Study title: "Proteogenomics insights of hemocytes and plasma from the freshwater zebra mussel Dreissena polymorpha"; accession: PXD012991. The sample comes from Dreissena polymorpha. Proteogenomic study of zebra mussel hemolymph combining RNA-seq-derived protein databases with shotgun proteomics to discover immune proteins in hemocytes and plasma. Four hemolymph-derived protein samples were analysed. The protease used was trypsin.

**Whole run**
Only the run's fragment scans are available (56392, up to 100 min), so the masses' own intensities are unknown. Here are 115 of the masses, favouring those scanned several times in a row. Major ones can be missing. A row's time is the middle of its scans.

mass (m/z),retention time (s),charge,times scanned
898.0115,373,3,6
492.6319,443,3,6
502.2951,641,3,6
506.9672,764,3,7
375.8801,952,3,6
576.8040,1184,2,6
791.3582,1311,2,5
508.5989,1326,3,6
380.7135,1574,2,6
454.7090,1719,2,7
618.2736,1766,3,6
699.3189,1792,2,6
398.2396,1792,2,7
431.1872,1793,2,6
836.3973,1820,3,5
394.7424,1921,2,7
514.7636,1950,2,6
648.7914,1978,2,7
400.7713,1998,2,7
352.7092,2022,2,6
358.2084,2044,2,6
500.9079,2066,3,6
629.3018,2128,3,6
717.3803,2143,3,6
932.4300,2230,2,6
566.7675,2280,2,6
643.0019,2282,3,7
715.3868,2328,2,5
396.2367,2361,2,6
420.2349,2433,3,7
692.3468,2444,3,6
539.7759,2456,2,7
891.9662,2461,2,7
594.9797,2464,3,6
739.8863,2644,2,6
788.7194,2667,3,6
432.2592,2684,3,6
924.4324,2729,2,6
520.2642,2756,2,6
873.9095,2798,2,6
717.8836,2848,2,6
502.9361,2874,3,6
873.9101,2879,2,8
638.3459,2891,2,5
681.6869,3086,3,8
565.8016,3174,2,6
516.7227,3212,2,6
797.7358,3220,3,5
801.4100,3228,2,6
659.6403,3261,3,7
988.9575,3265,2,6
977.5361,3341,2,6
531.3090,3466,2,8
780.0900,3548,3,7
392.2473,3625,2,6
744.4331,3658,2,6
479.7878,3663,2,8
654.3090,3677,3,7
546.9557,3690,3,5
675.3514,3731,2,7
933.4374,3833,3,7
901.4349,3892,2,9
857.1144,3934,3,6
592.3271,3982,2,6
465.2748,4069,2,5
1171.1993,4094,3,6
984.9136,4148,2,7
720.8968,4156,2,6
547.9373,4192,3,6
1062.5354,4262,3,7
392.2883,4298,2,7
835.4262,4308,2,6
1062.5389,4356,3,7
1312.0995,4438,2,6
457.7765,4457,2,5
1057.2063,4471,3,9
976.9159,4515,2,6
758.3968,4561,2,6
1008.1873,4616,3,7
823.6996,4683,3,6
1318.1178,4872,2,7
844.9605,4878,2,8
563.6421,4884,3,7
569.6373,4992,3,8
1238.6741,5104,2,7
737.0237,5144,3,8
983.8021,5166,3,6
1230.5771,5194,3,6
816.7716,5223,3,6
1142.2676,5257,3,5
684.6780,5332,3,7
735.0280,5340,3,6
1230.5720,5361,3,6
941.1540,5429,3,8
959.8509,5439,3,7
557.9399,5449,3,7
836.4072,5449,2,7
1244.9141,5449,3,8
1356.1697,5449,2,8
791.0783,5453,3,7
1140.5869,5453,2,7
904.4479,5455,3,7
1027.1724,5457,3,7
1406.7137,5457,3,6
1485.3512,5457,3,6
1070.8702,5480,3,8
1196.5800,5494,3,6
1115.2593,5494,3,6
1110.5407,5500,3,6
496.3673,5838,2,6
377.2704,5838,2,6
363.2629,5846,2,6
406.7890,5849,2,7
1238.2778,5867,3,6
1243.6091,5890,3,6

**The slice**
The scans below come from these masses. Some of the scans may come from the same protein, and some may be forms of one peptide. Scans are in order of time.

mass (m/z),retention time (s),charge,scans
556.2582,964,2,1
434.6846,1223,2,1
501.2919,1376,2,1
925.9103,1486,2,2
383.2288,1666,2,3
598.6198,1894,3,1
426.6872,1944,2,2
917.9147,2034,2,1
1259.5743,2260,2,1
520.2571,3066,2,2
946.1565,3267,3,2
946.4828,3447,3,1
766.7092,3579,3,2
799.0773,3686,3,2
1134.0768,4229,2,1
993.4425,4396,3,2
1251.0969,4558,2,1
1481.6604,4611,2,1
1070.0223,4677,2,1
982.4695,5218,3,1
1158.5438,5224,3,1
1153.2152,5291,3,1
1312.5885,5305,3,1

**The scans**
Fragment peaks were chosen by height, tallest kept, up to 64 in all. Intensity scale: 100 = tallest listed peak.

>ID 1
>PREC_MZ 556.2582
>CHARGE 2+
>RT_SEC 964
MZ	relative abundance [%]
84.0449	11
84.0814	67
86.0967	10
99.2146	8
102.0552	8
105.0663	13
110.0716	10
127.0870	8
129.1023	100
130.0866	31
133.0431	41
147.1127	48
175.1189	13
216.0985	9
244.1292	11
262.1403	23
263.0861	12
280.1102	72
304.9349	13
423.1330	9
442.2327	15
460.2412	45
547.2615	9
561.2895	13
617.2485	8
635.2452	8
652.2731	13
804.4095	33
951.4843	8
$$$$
Top hit: C(cam)FDKTPTDK - 99%
What each peak is: imm K-NH3 84.08, y1-H2O 129.10, y1-NH3 130.09, a1 133.04, y1 147.11, y2-H2O 244.13, y2 262.14, a2 280.11, b3 423.13, y4-H2O 442.23, y4 460.24, y5 561.29, b5-NH3 635.25, b5 652.27, y7 804.41, y8 951.48

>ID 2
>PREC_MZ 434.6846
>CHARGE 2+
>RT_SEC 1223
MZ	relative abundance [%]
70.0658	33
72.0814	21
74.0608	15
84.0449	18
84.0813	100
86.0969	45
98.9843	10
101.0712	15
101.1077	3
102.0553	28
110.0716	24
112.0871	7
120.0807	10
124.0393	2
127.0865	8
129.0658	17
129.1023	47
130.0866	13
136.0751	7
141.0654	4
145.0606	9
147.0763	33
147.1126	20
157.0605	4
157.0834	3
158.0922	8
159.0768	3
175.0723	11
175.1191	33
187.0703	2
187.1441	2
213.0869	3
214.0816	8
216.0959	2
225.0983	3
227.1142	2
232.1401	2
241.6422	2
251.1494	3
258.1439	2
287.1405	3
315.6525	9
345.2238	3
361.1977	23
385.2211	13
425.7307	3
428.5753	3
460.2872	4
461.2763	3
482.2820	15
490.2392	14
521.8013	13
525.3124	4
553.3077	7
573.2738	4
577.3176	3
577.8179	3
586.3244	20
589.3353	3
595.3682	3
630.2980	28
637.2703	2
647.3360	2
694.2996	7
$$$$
Top hit: SSGM(ox)EWR - 99%
What each peak is: imm E-H2O 84.04, imm E 102.06, imm R-NH3 112.09, a2 147.08, b2-H2O 157.06, y1-NH3 158.09, b2 175.07, y1 175.12, b3-H2O 214.08, y2 361.20, y3 490.24, y4-CH4SO 573.27, y5-CH4SO 630.30, y4 637.27, y5 694.30

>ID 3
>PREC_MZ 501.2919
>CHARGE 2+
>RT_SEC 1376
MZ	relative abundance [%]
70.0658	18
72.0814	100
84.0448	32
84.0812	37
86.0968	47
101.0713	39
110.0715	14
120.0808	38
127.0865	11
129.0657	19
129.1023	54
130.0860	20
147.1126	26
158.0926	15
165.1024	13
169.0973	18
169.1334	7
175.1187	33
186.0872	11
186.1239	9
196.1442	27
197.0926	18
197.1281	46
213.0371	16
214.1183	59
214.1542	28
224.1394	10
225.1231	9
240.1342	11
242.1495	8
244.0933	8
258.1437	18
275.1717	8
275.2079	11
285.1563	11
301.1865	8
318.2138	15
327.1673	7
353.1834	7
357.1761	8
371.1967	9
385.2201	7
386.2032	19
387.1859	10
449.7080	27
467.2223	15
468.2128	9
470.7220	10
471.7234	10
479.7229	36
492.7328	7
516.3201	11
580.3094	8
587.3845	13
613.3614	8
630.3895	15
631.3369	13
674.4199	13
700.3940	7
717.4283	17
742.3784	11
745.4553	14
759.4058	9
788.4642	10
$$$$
Top hit: VNASGAALK(carb)K - 90%
What each peak is: imm V 72.08, imm K-NH3 84.08, imm L/I 86.10, y1-H2O 129.10, y1-NH3 130.09, y1 147.11, a2 186.12, b2-NH3 197.09, b2 214.12, b3 285.16, y2-NH3 301.19, y2 318.21, y6-NH3 613.36, y6 630.39, y7-NH3 700.39, y7 717.43, y8 788.46

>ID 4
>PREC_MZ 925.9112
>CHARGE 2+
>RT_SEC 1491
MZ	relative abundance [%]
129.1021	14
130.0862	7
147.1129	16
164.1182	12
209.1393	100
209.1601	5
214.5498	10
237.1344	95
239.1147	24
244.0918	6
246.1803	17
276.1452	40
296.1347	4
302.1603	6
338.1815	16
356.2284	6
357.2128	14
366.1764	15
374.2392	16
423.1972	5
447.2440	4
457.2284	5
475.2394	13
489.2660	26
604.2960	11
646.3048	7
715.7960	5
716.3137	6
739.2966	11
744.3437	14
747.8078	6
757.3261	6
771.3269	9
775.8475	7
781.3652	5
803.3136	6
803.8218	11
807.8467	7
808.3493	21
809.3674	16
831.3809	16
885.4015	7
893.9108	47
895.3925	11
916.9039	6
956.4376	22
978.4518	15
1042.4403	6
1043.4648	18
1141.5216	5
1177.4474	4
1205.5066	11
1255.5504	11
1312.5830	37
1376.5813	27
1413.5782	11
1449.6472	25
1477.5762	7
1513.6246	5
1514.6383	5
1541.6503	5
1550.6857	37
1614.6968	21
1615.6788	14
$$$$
Top hit: HVTHGNYFSGM(ox)DDQVK - 99%
What each peak is: y1-H2O 129.10, y1-NH3 130.09, y1 147.11, a2 209.14, b2 237.13, int TH 239.11, int DQ 244.09, y2 246.18, int THG 296.13, b3 338.18, y3-H2O 356.23, y3-NH3 357.21, y3 374.24, a4 447.24, b4-H2O 457.23, b4 475.24, y4 489.27, y5 604.30, b6 646.30, b13²⁺ 739.30, y13²⁺ 757.33, y14-CH4SO²⁺ 775.85, b14²⁺ 803.31, b14²⁺ M+1 803.82, y14²⁺ 807.85, y7 808.35, b7 809.37, y8-CH4SO 831.38, parent-CH4SO²⁺ 893.91, y8 895.39, parent-H2O²⁺ 916.90, b8 956.44, y9-CH4SO 978.45, y9 1042.44, b9 1043.46, y10-CH4SO 1141.52, y10 1205.51, y11-CH4SO 1255.55, y12-CH4SO 1312.58, y12 1376.58, b13-CH4SO 1413.58, b13 1477.58, y13 1513.62, y13 M+1 1514.64, y14-CH4SO 1550.69, y14 1614.70

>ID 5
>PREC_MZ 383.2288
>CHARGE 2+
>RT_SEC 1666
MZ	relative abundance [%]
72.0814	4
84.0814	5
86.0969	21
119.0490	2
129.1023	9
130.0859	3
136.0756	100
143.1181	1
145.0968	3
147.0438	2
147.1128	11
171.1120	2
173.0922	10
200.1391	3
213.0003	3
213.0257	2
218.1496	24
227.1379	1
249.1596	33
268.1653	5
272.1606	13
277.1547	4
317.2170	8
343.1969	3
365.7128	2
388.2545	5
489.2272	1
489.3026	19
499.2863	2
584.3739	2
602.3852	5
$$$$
Top hit: YLTAVAK - 99%
What each peak is: imm V 72.08, imm K-NH3 84.08, imm L/I 86.10, y1-H2O 129.10, y1-NH3 130.09, imm Y 136.08, int AV-CO 143.12, int TA-CO 145.10, y1 147.11, int AV 171.11, int TA 173.09, y2-H2O 200.14, y2 218.15, a2 249.16, int TAV 272.16, b2 277.15, y3 317.22, int TAVA 343.20, y4 388.25, y5 489.30, y6-H2O 584.37, y6 602.39

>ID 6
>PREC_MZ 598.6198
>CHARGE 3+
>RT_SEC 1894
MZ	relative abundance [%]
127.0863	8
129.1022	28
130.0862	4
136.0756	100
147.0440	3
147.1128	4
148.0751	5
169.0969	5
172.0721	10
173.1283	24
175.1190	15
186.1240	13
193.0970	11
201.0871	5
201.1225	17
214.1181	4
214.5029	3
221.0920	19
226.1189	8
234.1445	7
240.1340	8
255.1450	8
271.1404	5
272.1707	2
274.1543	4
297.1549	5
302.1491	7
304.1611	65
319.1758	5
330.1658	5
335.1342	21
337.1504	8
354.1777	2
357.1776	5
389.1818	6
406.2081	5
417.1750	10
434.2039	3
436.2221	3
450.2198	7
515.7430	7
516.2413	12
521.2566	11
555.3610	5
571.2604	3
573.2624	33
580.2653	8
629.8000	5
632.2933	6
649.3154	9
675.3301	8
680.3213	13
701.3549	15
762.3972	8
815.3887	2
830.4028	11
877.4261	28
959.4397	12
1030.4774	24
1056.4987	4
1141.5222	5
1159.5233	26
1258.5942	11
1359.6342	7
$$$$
Top hit: YGNVTVEAEEKGPDER with an M+1 precursor - 99%
What each peak is: imm Y 136.08, int GN 172.07, int VT-CO 173.13, y1 175.12, int KG 186.12, a2 193.10, int EA 201.09, int VT 201.12, int NV 214.12, b2 221.09, int GNV 271.14, y2 304.16, int TVE 330.17, b3 335.13, a4 406.21, b4-NH3 417.18, b4 434.20, y9²⁺ 515.74, y4 516.24, y10-H2O²⁺ 571.26, y5 573.26, y10²⁺ 580.27, y11²⁺ 629.80, y12²⁺ 680.32, y6 701.35, y15²⁺ 815.39, y7 830.40, y8 959.44, y9 1030.48, y10-H2O 1141.52, y10 1159.52, y11 1258.59, y12 1359.63

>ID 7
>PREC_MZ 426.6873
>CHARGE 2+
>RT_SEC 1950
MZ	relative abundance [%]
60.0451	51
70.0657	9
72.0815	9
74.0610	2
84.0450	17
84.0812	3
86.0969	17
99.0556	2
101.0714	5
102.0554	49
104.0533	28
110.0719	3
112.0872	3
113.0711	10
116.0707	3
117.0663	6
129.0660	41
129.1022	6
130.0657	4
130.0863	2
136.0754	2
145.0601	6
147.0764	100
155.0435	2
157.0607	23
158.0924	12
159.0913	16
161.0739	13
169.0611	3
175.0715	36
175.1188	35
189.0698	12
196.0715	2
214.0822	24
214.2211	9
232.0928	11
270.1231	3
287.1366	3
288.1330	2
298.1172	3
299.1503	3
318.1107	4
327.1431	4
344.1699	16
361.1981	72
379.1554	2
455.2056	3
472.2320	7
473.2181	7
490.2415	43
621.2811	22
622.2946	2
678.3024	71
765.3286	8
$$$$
Relative to scan 2, this peptide measures about 15.99 Da lighter. Shared peaks include that scan's b2, y1, y2 and y3. Shifted by that mass: that scan's y4 to 621.28, y5 to 678.30.
Top hit: SSGMEWR - 99%
What each peak is: a1 60.05, imm E-H2O 84.05, imm E 102.06, imm M 104.05, imm R-NH3 112.09, int SG-CO 117.07, int SG 145.06, a2 147.08, b2-H2O 157.06, y1-NH3 158.09, imm W 159.09, int GM-CO 161.07, b2 175.07, y1 175.12, int GM 189.07, b3-H2O 214.08, b3 232.09, int GME 318.11, y2-NH3 344.17, y2 361.20, y3-H2O 472.23, y3-NH3 473.22, y3 490.24, y4 621.28, y5 678.30, y6 765.33

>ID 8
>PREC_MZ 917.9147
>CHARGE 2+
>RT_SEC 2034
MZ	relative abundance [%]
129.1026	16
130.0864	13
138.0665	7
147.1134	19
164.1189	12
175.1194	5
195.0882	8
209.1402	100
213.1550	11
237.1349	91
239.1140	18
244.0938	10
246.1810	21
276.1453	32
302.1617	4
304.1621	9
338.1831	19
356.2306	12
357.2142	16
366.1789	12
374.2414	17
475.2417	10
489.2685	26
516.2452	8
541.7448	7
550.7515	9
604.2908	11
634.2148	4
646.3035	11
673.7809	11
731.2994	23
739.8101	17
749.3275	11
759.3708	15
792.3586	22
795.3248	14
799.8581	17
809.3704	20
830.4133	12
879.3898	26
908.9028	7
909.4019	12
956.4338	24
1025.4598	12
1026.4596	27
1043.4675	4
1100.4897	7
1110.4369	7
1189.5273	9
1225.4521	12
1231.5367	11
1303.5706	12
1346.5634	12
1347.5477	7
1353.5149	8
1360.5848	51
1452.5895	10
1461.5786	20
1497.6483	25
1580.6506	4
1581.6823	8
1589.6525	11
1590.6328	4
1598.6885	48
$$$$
Compared with scan 4, the neutral mass is about 15.99 Da lighter. Shared peaks include scan 4's b7, b8, b9, y1, y2, y3, y4 and y5. Shifted by that mass, divided by the ion's charge: that scan's b13 to 1461.58, b13²⁺ to 731.30, b14²⁺ to 795.32, y7 to 792.36, y8 to 879.39.
Top hit: HVTHGNYFSGMDDQVK - 99%
What each peak is: y1-H2O 129.10, y1-NH3 130.09, y1 147.11, int HG 195.09, a2 209.14, b2 237.13, int TH 239.11, int DQ 244.09, y2 246.18, b3 338.18, y3-H2O 356.23, y3-NH3 357.21, y3 374.24, b4 475.24, y4 489.27, b10-H2O²⁺ 541.74, b10²⁺ 550.75, y5 604.29, b6 646.30, b12²⁺ 673.78, b13²⁺ 731.30, y13²⁺ 749.33, y7 792.36, b14²⁺ 795.32, y14²⁺ 799.86, b7 809.37, y8 879.39, parent-H2O²⁺ 908.90, parent-NH3²⁺ 909.40, b8 956.43, b9-H2O 1025.46, y9 1026.46, b9 1043.47, b10 1100.49, y10 1189.53, b11 1231.54, y11 1303.57, b12 1346.56, y12 1360.58, b13 1461.58, y13 1497.65, y14-NH3 1581.68, b14 1589.65, y14 1598.69

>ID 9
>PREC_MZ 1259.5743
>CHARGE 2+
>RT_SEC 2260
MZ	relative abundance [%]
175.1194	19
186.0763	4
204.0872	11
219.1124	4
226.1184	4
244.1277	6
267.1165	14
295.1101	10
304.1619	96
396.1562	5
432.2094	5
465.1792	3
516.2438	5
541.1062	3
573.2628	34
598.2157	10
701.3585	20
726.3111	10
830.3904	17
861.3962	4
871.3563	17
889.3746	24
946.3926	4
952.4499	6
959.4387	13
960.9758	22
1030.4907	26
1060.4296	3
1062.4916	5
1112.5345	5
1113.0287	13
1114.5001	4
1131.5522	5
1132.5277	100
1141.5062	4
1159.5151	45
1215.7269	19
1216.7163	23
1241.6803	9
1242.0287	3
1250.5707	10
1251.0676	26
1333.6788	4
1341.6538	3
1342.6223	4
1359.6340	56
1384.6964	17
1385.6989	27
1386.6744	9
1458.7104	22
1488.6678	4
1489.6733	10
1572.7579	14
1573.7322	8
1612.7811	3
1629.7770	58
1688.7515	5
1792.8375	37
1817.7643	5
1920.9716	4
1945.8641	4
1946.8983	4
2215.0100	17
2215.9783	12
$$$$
Top hit: YMTSDKYGNVTVEAEEKGPDER - 99%
What each peak is: y1 175.12, int DK 244.13, a2 267.12, b2 295.11, y2 304.16, b3 396.16, int TSDK 432.21, b4-H2O 465.18, y4 516.24, y5 573.26, b5 598.22, y6 701.36, b6 726.31, y7 830.39, b7-H2O 871.36, b7 889.37, b8 946.39, y17-NH3²⁺ 952.45, y8 959.44, y17²⁺ 960.98, y9 1030.49, b9 1060.43, y20²⁺ 1112.53, y20²⁺ M+1 1113.03, b10-H2O 1141.51, b10 1159.52, parent-H2O²⁺ 1250.57, parent-NH3²⁺ 1251.07, y12-H2O 1341.65, b12-NH3 1342.62, b12 1359.63, y13 1458.71, b13 1488.67, y14 1572.76, y15 1629.78, b15 1688.75, y16 1792.84, b16 1817.76, b17 1945.86, b20 2215.01

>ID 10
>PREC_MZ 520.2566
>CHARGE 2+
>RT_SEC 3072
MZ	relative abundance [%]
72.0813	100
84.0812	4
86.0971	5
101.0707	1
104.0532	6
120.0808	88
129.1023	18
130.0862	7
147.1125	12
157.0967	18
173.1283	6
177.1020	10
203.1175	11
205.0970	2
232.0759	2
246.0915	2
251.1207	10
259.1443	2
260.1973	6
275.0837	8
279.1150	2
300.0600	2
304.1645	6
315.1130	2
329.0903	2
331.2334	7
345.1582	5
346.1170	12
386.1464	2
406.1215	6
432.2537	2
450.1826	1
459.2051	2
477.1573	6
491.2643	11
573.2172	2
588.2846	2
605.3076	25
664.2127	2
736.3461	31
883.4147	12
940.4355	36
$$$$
Top hit: VGFMNC(cam)ALK - 99%
What each peak is: imm V 72.08, imm K-NH3 84.08, imm L/I 86.10, imm M 104.05, imm F 120.08, a2 129.10, y1-NH3 130.09, y1 147.11, b2 157.10, int GF-CO 177.10, int GF 205.10, int C(cam)A 232.08, int MN 246.09, int FM-CO 251.12, y2 260.20, int FM 279.12, b3 304.16, y3 331.23, int C(cam)AL 345.16, int NC(cam)A 346.12, int MNC(cam) 406.12, int GFMN 450.18, int MNC(cam)A 477.16, y4 491.26, y5-NH3 588.28, y5 605.31, y6 736.35, y7 883.41, y8 940.44

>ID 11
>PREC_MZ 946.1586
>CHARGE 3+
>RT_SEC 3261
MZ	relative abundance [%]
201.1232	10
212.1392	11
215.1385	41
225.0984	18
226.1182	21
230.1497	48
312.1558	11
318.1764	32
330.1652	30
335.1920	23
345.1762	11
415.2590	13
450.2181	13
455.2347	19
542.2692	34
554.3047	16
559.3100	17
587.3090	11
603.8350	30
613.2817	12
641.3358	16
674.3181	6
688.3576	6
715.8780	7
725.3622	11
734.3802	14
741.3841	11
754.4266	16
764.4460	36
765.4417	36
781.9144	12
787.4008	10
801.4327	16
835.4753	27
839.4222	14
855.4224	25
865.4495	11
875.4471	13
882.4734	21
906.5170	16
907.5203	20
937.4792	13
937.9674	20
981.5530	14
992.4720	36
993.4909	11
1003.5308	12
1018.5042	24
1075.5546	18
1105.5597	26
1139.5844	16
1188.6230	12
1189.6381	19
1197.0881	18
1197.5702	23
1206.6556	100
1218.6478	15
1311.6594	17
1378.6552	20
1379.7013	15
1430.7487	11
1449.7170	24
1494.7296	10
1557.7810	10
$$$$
Top hit: TITKDELFTIEDSHPQVQIVSHNGK - 99%
What each peak is: int TK-H2O 212.14, b2 215.14, int SH 225.10, int PQ 226.12, int TK 230.15, y3 318.18, int TKD 345.18, y4 455.23, y5 542.27, b5 559.31, y11²⁺ 603.84, y6 641.34, b6 688.36, y13²⁺ 715.88, y7 754.43, b7 801.43, b15-H2O²⁺ 855.42, y8-NH3 865.45, y8 882.47, y9 981.55, y18²⁺ 1018.50, y20²⁺ 1139.58, y11-NH3 1189.64, y21²⁺ 1197.09, y11 1206.66, y23²⁺ 1311.66, y13 1430.75

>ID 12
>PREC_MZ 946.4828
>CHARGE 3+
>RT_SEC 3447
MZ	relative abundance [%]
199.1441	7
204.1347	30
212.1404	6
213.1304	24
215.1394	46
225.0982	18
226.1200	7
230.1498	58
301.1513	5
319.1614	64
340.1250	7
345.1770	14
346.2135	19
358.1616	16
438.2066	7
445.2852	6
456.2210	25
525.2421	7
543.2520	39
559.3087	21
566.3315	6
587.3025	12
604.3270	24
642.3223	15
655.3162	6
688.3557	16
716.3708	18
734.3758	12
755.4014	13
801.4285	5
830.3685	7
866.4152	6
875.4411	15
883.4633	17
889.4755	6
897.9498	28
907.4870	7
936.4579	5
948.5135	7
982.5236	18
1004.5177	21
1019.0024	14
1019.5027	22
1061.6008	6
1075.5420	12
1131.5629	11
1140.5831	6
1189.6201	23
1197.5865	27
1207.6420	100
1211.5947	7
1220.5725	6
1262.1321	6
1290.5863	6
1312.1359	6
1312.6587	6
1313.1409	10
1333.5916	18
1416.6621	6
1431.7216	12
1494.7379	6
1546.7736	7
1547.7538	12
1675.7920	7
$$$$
Relative to scan 11, the neutral mass is about 0.97 Da heavier. Shared peaks include scan 11's b2, b5, b6 and b7. Moved by the same mass: scan 11's y5 to 543.25, y6 to 642.32, y7 to 755.40, y8 to 883.46, y9 to 982.52.
Top hit: TITKDELFTIEDSHPQVQIVSHN(deam)GK - 98%
What each peak is: y2 204.13, int TK-H2O 212.14, b2 215.14, int SH 225.10, int PQ 226.12, int TK 230.15, y3-H2O 301.15, y3 319.16, int DSH 340.13, int TKD 345.18, int DEL 358.16, y4-H2O 438.21, y4 456.22, y5-H2O 525.24, y5 543.25, b5 559.31, int PQVQI 566.33, y11²⁺ 604.33, y6 642.32, b6 688.36, y13²⁺ 716.37, y7 755.40, b7 801.43, y8 883.46, y17-H2O²⁺ 936.46, b8 948.51, y9 982.52, y18²⁺ 1019.00, y18²⁺ M+1 1019.50, y19²⁺ 1075.54, y20-NH3²⁺ 1131.56, y11-H2O 1189.62, y21²⁺ 1197.59, y11 1207.64, y23²⁺ 1312.14, y13 1431.72, y14 1546.77, y15 1675.79

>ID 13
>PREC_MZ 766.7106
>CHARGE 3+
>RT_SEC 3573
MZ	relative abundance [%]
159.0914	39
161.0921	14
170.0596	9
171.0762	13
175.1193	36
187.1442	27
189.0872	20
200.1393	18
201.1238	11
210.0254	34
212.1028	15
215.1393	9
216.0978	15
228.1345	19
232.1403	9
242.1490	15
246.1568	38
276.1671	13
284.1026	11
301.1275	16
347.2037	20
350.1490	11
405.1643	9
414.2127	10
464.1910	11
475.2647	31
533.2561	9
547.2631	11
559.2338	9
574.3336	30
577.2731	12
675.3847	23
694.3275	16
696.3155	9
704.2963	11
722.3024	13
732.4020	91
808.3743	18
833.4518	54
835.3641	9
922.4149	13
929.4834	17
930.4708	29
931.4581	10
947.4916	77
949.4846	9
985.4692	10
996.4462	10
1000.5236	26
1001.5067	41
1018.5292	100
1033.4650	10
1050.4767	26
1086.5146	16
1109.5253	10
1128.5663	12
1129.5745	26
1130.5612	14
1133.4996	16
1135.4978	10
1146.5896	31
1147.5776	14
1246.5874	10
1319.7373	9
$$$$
Top hit: none found

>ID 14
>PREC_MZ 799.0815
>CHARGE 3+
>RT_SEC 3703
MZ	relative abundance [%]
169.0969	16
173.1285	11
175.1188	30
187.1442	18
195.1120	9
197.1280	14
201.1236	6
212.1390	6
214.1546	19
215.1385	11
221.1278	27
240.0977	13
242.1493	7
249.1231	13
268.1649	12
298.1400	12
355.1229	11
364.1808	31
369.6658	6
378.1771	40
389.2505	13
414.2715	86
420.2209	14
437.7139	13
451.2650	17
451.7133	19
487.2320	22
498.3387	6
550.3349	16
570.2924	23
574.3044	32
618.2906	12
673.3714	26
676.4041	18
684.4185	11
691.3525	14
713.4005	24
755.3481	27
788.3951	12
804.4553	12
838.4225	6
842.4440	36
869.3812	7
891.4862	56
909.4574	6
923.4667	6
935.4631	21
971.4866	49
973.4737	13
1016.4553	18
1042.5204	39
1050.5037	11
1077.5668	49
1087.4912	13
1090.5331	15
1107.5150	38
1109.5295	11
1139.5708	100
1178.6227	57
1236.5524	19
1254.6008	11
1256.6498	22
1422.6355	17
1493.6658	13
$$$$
Top hit: KKQIWSIEQDPAEEYVYIR - 99%
What each peak is: y1 175.12, int PAE 298.14, y3 451.27, b4 498.34, y4 550.33, y9²⁺ 570.29, b5 684.42, y5 713.40, y6 842.44, b15²⁺ 923.47, y7 971.49, y8 1042.52, y9 1139.57, y10 1254.60, b10 1256.65, y12-H2O 1493.67
Probable co-eluting peptide: KM(ox)VNEHFAWEGDFDVC(cam)PGLK (3+), giving y4 414.27, y5 574.30, b5 618.29, y6 673.37, b6 755.35, y7 788.40, y8 935.46, y10 1107.52, y11 1236.55, y12 1422.64

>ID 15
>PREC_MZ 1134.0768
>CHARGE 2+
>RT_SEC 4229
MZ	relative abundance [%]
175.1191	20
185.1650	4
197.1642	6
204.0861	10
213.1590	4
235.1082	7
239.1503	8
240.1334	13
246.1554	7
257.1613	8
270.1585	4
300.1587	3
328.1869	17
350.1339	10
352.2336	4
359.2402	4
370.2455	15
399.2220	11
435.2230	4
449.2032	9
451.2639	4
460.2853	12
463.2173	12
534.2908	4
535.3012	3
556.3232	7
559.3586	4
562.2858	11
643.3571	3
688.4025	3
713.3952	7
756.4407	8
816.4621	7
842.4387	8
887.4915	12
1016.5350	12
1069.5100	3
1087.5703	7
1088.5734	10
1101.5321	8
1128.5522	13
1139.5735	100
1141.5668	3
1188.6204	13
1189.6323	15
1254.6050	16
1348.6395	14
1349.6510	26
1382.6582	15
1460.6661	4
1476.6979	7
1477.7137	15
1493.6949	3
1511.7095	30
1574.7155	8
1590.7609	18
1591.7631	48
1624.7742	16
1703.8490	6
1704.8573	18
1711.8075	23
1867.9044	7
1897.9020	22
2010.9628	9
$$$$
Relative to scan 14, the neutral mass is about 128.08 Da lighter. The peaks in common include scan 14's y1, y3, y5, y6, y9 and y10. Moved by the same mass: scan 14's b4 to 370.25 (b3 here), b5 to 556.32 (b4 here), b10 to 1128.55 (b9 here).
Top hit: KQIWSIEQDPAEEYVYIR - 99%
What each peak is: y1 175.12, b2-H2O 239.15, b2-NH3 240.13, b2 257.16, b3-H2O 352.23, b3 370.25, y3 451.26, b4 556.32, b5 643.36, y5 713.40, b6 756.44, y6 842.44, b9 1128.55, y9 1139.57, y10 1254.61, y11 1382.66, y12-H2O 1493.69, y12 1511.71, y13 1624.77, y14 1711.81, y15 1897.90, y16 2010.96
Probable co-eluting peptide: VLDAYINQC(cam)TAEAQEVTLAR (2+), giving b2 213.16, y2 246.16, b3 328.19, y3 359.24, b4 399.22, y4 460.29, y5 559.36, b5 562.29, y6 688.40, y7 816.46, y8 887.49, y9 1016.54, y10 1087.57, y11 1188.62, y14 1590.76, y15 1703.85

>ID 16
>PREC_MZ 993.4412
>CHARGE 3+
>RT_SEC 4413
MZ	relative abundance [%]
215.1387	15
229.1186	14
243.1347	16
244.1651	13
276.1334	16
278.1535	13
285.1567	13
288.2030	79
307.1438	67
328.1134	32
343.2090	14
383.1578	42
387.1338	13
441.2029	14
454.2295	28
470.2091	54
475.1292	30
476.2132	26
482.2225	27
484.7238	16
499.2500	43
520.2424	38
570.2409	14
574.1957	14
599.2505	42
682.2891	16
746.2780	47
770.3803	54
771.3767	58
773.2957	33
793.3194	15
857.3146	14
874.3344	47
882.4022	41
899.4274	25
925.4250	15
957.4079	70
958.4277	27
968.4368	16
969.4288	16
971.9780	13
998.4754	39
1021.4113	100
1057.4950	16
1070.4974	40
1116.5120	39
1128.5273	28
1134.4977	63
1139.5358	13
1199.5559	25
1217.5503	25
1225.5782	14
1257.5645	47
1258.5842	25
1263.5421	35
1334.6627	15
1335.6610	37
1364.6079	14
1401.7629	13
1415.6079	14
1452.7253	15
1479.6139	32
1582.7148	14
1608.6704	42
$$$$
Top hit: QGVDVSANQSAAEIEDTEIFQM(ox)EYC(cam)K - 99%
What each peak is: int EI-CO 215.14, int EI 243.13, int FQ 276.13, b3 285.16, y2 307.14, b4-NH3 383.16, y3 470.21, b5-NH3 482.22, b5 499.25, y4 599.25, y5-CH4SO 682.29, y5 746.28, b8 771.38, y6-NH3 857.31, y6 874.33, b9-NH3 882.40, b9 899.43, b10-H2O 968.44, b10-NH3 969.43, y7 1021.41, b11 1057.50, y8-CH4SO 1070.50, b12 1128.53, y8 1134.50, b13 1257.56, y9 1263.54, y10 1364.61, y11-CH4SO 1415.61, y11 1479.61, y12 1608.67

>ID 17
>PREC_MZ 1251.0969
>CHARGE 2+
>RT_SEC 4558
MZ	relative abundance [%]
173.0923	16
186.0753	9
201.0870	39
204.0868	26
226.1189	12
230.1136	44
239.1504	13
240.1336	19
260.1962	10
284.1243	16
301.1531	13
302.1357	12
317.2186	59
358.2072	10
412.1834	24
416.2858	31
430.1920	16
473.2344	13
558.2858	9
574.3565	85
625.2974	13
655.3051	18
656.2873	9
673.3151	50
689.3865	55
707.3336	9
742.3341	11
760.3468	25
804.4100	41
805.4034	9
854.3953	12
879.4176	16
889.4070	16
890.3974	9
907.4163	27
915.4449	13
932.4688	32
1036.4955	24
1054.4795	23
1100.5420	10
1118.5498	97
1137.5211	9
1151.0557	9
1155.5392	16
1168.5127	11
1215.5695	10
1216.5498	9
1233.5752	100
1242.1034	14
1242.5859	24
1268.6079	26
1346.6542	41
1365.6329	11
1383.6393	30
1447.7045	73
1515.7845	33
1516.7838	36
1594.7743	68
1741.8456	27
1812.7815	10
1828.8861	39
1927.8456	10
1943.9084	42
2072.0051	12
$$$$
Top hit: AETQKDSFFTIDWQDDGTVGIK - 99%
What each peak is: a2 173.09, b2 201.09, int TQ 230.11, y2 260.20, b3-H2O 284.12, b3 302.14, y3 317.22, int TQK 358.21, b4-H2O 412.18, y4 416.29, b4 430.19, int TQKD 473.23, b5 558.29, y6 574.36, b6-H2O 655.31, b6-NH3 656.29, b6 673.32, y7 689.39, b7-H2O 742.33, b7 760.35, y8 804.41, a8 879.42, b8-H2O 889.41, b8-NH3 890.40, b8 907.42, y9-NH3 915.44, y9 932.47, y18²⁺ 1036.50, b9 1054.48, y19²⁺ 1100.54, y10 1118.55, b10-H2O 1137.52, y20²⁺ 1151.06, b10 1155.54, y21²⁺ 1215.57, y11-NH3 1216.55, y11 1233.58, parent-H2O²⁺ 1242.10, parent-NH3²⁺ 1242.59, b11 1268.61, y12 1346.65, b12-H2O 1365.63, b12 1383.64, y13 1447.70, y14 1594.77, y15 1741.85, b15 1812.78, y16 1828.89, b16 1927.85, y17 1943.91, y18 2072.01

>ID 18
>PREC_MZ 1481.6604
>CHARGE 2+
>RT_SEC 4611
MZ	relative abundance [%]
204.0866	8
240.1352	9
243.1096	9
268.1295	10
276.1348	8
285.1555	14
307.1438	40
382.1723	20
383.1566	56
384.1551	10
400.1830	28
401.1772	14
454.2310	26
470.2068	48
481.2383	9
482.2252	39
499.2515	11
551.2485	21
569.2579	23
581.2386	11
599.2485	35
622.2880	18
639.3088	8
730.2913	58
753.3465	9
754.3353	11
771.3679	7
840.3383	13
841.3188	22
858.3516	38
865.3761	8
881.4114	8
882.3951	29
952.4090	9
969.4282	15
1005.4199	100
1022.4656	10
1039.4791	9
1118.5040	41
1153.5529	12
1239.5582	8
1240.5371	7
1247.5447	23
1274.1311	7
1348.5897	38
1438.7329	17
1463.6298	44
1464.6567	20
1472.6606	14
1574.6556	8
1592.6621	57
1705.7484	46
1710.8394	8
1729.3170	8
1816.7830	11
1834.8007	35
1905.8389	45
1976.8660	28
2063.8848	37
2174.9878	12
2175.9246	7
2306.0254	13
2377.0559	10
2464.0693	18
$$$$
Against scan 16, the neutral mass is about 16.00 Da lighter. Recurring here: scan 16's b3, b5, b8, y2, y3 and y4. Shifted by that mass: that scan's y5 to 730.29, y6 to 858.35, y7 to 1005.42, y8 to 1118.50, y9 to 1247.54.
Top hit: QGVDVSANQSAAEIEDTEIFQMEYC(cam)K - 99%
What each peak is: int NQ 243.11, b3-NH3 268.13, int FQ 276.13, b3 285.16, y2 307.14, b4-H2O 382.17, b4-NH3 383.16, b4 400.18, int SANQ 401.18, y3 470.21, b5-H2O 481.24, b5-NH3 482.23, b5 499.25, b6-NH3 569.26, y4-H2O 581.24, y4 599.25, b7-H2O 639.31, y5 730.29, b8-H2O 753.35, b8-NH3 754.34, b8 771.37, y6-H2O 840.34, y6-NH3 841.32, y6 858.35, b9-H2O 881.41, b9-NH3 882.40, b10-NH3 969.43, y7 1005.42, b11-H2O 1039.48, y8 1118.50, b13-H2O 1239.56, b13-NH3 1240.54, y9 1247.54, y10 1348.59, y11 1463.63, parent-H2O²⁺ 1472.66, y12-H2O 1574.66, y12 1592.66, y13 1705.75, y14-H2O 1816.78, y14 1834.80, y15 1905.84, y16 1976.87, y17 2063.88, y20 2377.06, y21 2464.07

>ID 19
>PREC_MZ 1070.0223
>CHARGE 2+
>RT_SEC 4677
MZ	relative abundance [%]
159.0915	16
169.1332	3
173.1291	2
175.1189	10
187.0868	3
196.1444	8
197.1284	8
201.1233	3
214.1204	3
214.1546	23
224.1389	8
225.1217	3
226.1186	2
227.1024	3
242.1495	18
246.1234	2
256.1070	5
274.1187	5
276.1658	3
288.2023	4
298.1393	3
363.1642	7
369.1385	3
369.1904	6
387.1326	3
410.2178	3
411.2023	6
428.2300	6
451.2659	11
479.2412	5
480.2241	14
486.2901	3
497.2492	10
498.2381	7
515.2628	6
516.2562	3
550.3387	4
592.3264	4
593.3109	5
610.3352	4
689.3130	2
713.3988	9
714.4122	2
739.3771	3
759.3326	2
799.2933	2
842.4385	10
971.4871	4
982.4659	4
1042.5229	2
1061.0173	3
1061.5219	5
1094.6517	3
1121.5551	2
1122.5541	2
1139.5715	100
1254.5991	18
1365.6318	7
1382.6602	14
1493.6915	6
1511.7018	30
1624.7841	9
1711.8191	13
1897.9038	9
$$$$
Against scan 15, the neutral mass is about 128.11 Da lighter. Recurring here: that scan's y6, y9, y10, y11, y12, y13, y14 and y15.
Top hit: QIWSIEQDPAEEYVYIR - 99%
What each peak is: imm W 159.09, int SI-CO 173.13, y1 175.12, int SI 201.12, a2 214.15, b2-H2O 224.14, b2-NH3 225.12, b2 242.15, int WS-CO 246.12, int WS-H2O 256.11, int WS 274.12, y2 288.20, int PAE 298.14, b3-H2O 410.22, b3-NH3 411.20, b3 428.23, y3 451.27, b4-H2O 497.25, b4-NH3 498.24, b4 515.26, y4 550.34, b5-H2O 610.34, int PAEEYV 689.31, y5 713.40, b6-H2O 739.38, y6 842.44, y7 971.49, b8-H2O 982.47, y8 1042.52, parent-H2O²⁺ 1061.02, parent-NH3²⁺ 1061.52, y9-H2O 1121.56, y9-NH3 1122.55, y9 1139.57, y10 1254.60, y11-NH3 1365.63, y11 1382.66, y12-H2O 1493.69, y12 1511.70, y13 1624.78, y14 1711.82, y15 1897.90

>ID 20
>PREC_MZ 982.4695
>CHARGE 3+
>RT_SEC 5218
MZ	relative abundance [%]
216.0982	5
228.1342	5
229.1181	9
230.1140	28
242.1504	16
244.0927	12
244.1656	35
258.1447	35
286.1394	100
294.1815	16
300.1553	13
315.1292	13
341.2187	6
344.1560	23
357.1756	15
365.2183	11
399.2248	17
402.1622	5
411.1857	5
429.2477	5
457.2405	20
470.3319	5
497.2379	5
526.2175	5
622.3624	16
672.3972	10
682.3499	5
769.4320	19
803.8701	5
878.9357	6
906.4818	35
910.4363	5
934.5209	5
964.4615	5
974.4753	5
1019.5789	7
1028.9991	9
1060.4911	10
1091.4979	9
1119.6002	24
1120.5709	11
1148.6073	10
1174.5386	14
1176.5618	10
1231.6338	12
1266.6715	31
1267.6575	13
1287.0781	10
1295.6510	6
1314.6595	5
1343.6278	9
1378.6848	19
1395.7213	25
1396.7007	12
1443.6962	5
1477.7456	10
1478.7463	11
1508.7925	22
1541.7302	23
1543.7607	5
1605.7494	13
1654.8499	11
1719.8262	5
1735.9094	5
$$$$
Top hit: DGLLQDAIDANTLYM(ox)M(ox)EIHFGSLAFK - 99%
What each peak is: a3 258.14, b3 286.14, y2 294.18, int DAI 300.16, int QDA 315.13, int LQD 357.18, y3 365.22, b4 399.22, int DANT 402.16, y6 622.36, y7 769.43, y8 906.48, y15²⁺ 910.44, y9 1019.58, y18²⁺ 1060.49, y10 1148.61, y11 1295.65, y24-NH3²⁺ 1378.68, y13 1605.75

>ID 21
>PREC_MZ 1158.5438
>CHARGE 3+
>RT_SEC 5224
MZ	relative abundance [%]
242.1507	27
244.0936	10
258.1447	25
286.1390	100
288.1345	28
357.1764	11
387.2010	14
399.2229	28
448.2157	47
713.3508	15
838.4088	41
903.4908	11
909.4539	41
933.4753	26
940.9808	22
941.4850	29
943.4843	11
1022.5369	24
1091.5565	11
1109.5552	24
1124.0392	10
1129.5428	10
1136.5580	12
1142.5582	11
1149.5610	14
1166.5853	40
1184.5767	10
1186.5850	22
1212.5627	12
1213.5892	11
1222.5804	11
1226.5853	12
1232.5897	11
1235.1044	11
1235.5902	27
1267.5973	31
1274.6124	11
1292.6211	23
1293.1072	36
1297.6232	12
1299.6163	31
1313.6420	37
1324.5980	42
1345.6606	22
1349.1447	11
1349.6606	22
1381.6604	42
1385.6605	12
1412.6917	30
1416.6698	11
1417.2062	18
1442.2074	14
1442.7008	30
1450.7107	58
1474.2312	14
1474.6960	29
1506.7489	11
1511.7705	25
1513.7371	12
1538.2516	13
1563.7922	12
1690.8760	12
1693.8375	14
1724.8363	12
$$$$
Relative to scan 20, this peptide measures about 528.22 Da heavier. Recurring here: scan 20's b3 and b4. Moved by the same mass, divided by the ion's charge: scan 20's y18²⁺ to 1324.60 (y23²⁺ here).
Top hit: DGLLQDAIDANTLYM(ox)MEIHFGSLAFKDSEGR - 50% / DGLLQDAIDANTLYMM(ox)EIHFGSLAFKDSEGR - 40%
What each peak is under the best match: int LQ 242.15, int QD 244.09, a3 258.14, b3 286.14, int LQD 357.18, b4 399.22, y4 448.22, b7 713.35, y7 838.41, y8 909.45, y9 1022.54, y10-H2O 1091.56, y10 1109.56, y19²⁺ 1124.04, y11-NH3 1149.56, y11 1166.59, y21-H2O²⁺ 1222.58, b22²⁺ 1226.59, b23-NH3²⁺ 1274.61, y23-CH4SO²⁺ 1292.62, y12 1313.64, y23²⁺ 1324.60, y25²⁺ 1416.67, y13 1450.71, b27²⁺ 1513.74, y14 1563.79

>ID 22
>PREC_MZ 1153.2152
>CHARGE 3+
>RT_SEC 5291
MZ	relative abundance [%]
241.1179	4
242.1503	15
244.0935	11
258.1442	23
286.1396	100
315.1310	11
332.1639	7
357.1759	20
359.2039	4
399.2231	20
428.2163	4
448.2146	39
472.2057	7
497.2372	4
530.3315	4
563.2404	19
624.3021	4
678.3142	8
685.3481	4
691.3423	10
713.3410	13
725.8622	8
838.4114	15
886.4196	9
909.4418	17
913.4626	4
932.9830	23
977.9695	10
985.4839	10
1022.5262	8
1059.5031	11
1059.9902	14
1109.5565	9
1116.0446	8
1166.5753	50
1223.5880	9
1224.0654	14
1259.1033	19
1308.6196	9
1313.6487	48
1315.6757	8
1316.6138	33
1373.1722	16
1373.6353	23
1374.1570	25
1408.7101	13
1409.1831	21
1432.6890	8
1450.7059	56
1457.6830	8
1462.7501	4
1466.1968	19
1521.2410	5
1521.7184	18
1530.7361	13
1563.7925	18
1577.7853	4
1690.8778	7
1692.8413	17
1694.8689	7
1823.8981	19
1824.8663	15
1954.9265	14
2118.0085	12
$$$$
Against scan 20, this peptide measures about 512.24 Da heavier. Shared peaks include scan 20's b3 and b4. Shifted by that mass, divided by the ion's charge: that scan's y13 to 2118.01 (y18 here), y18²⁺ to 1316.61 (y23²⁺ here).
Top hit: DGLLQDAIDANTLYMMEIHFGSLAFKDSEGR - 99%
What each peak is: int LQ 242.15, int QD 244.09, a3 258.14, b3 286.14, int QDA 315.13, int LQD 357.18, b4 399.22, int LQDA 428.22, y4 448.21, y5 563.24, b6-H2O 624.30, y6 691.34, b7 713.34, y13²⁺ 725.86, y7 838.41, y8 909.44, y17²⁺ 977.97, y9 1022.53, y18²⁺ 1059.50, y10 1109.56, y19²⁺ 1116.04, y11 1166.58, y21²⁺ 1223.59, y22²⁺ 1259.10, y12 1313.65, y23²⁺ 1316.61, y24²⁺ 1373.17, y13-H2O 1432.69, y13 1450.71, y26-NH3²⁺ 1457.68, y26²⁺ 1466.20, y27-NH3²⁺ 1521.72, y14 1563.79, y15 1692.84, y16 1823.90, y17 1954.93, y18 2118.01

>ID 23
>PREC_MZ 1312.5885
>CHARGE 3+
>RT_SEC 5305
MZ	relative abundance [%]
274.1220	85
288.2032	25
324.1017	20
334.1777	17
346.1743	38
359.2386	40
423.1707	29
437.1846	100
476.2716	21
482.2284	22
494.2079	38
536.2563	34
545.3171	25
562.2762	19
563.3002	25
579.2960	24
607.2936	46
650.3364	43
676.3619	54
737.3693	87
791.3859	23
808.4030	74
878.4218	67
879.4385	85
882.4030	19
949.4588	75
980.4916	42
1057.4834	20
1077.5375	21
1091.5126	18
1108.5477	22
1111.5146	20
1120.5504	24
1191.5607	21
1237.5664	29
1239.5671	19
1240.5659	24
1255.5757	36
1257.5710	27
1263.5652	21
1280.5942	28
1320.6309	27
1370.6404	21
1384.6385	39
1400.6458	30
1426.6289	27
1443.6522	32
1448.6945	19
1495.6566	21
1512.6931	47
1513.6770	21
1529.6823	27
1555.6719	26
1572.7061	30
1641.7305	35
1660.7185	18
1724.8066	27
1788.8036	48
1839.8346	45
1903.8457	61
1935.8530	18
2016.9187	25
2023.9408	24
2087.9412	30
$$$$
Top hit: not identified

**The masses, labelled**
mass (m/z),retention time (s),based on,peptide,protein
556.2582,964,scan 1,C(cam)FDKTPTDK,Fascin (A0A9D4LMM8)
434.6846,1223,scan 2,SSGM(ox)EWR,Fascin (A0A9D4LMM8)
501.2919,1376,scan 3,VNASGAALK(carb)K,Fascin (A0A9D4LMM8)
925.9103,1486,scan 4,HVTHGNYFSGM(ox)DDQVK,Fascin (A0A9D4LMM8)
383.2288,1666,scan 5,YLTAVAK,Fascin (A0A9D4LMM8)
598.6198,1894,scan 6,YGNVTVEAEEKGPDER with an M+1 precursor,Fascin (A0A9D4LMM8)
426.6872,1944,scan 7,SSGMEWR,Fascin (A0A9D4LMM8)
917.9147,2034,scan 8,HVTHGNYFSGMDDQVK,Fascin (A0A9D4LMM8)
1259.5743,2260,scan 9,YMTSDKYGNVTVEAEEKGPDER,Fascin (A0A9D4LMM8)
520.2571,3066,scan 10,VGFMNC(cam)ALK,Fascin (A0A9D4LMM8)
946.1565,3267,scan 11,TITKDELFTIEDSHPQVQIVSHNGK,Fascin (A0A9D4LMM8)
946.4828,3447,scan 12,TITKDELFTIEDSHPQVQIVSHN(deam)GK,Fascin (A0A9D4LMM8)
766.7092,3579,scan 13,unknown,-
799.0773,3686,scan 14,KKQIWSIEQDPAEEYVYIR,Fascin (A0A9D4LMM8)
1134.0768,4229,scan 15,KQIWSIEQDPAEEYVYIR,Fascin (A0A9D4LMM8)
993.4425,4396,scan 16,QGVDVSANQSAAEIEDTEIFQM(ox)EYC(cam)K,Fascin (A0A9D4LMM8)
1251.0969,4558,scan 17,AETQKDSFFTIDWQDDGTVGIK,Fascin (A0A9D4LMM8)
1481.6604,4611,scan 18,QGVDVSANQSAAEIEDTEIFQMEYC(cam)K,Fascin (A0A9D4LMM8)
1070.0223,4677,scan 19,QIWSIEQDPAEEYVYIR,Fascin (A0A9D4LMM8)
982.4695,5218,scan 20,DGLLQDAIDANTLYM(ox)M(ox)EIHFGSLAFK,Fascin (A0A9D4LMM8)
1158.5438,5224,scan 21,DGLLQDAIDANTLYM(ox)MEIHFGSLAFKDSEGR (site uncertain),Fascin (A0A9D4LMM8)
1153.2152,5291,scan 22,DGLLQDAIDANTLYMMEIHFGSLAFKDSEGR,Fascin (A0A9D4LMM8)
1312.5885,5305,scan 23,unknown,-

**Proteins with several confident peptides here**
- Scans 1, 2, 3, 4, 5, 6, 7, 8, 9, 10, 11, 12, 14, 15, 16, 17, 18, 19, 20, 21 and 22: 16 peptides of Fascin (DPMN_023724, A0A9D4LMM8). These scans cover residues 11-26, 37-64, 70-91, 106-130, 199-236, 245-269, 275-300 and 329-350 of its 494 residues.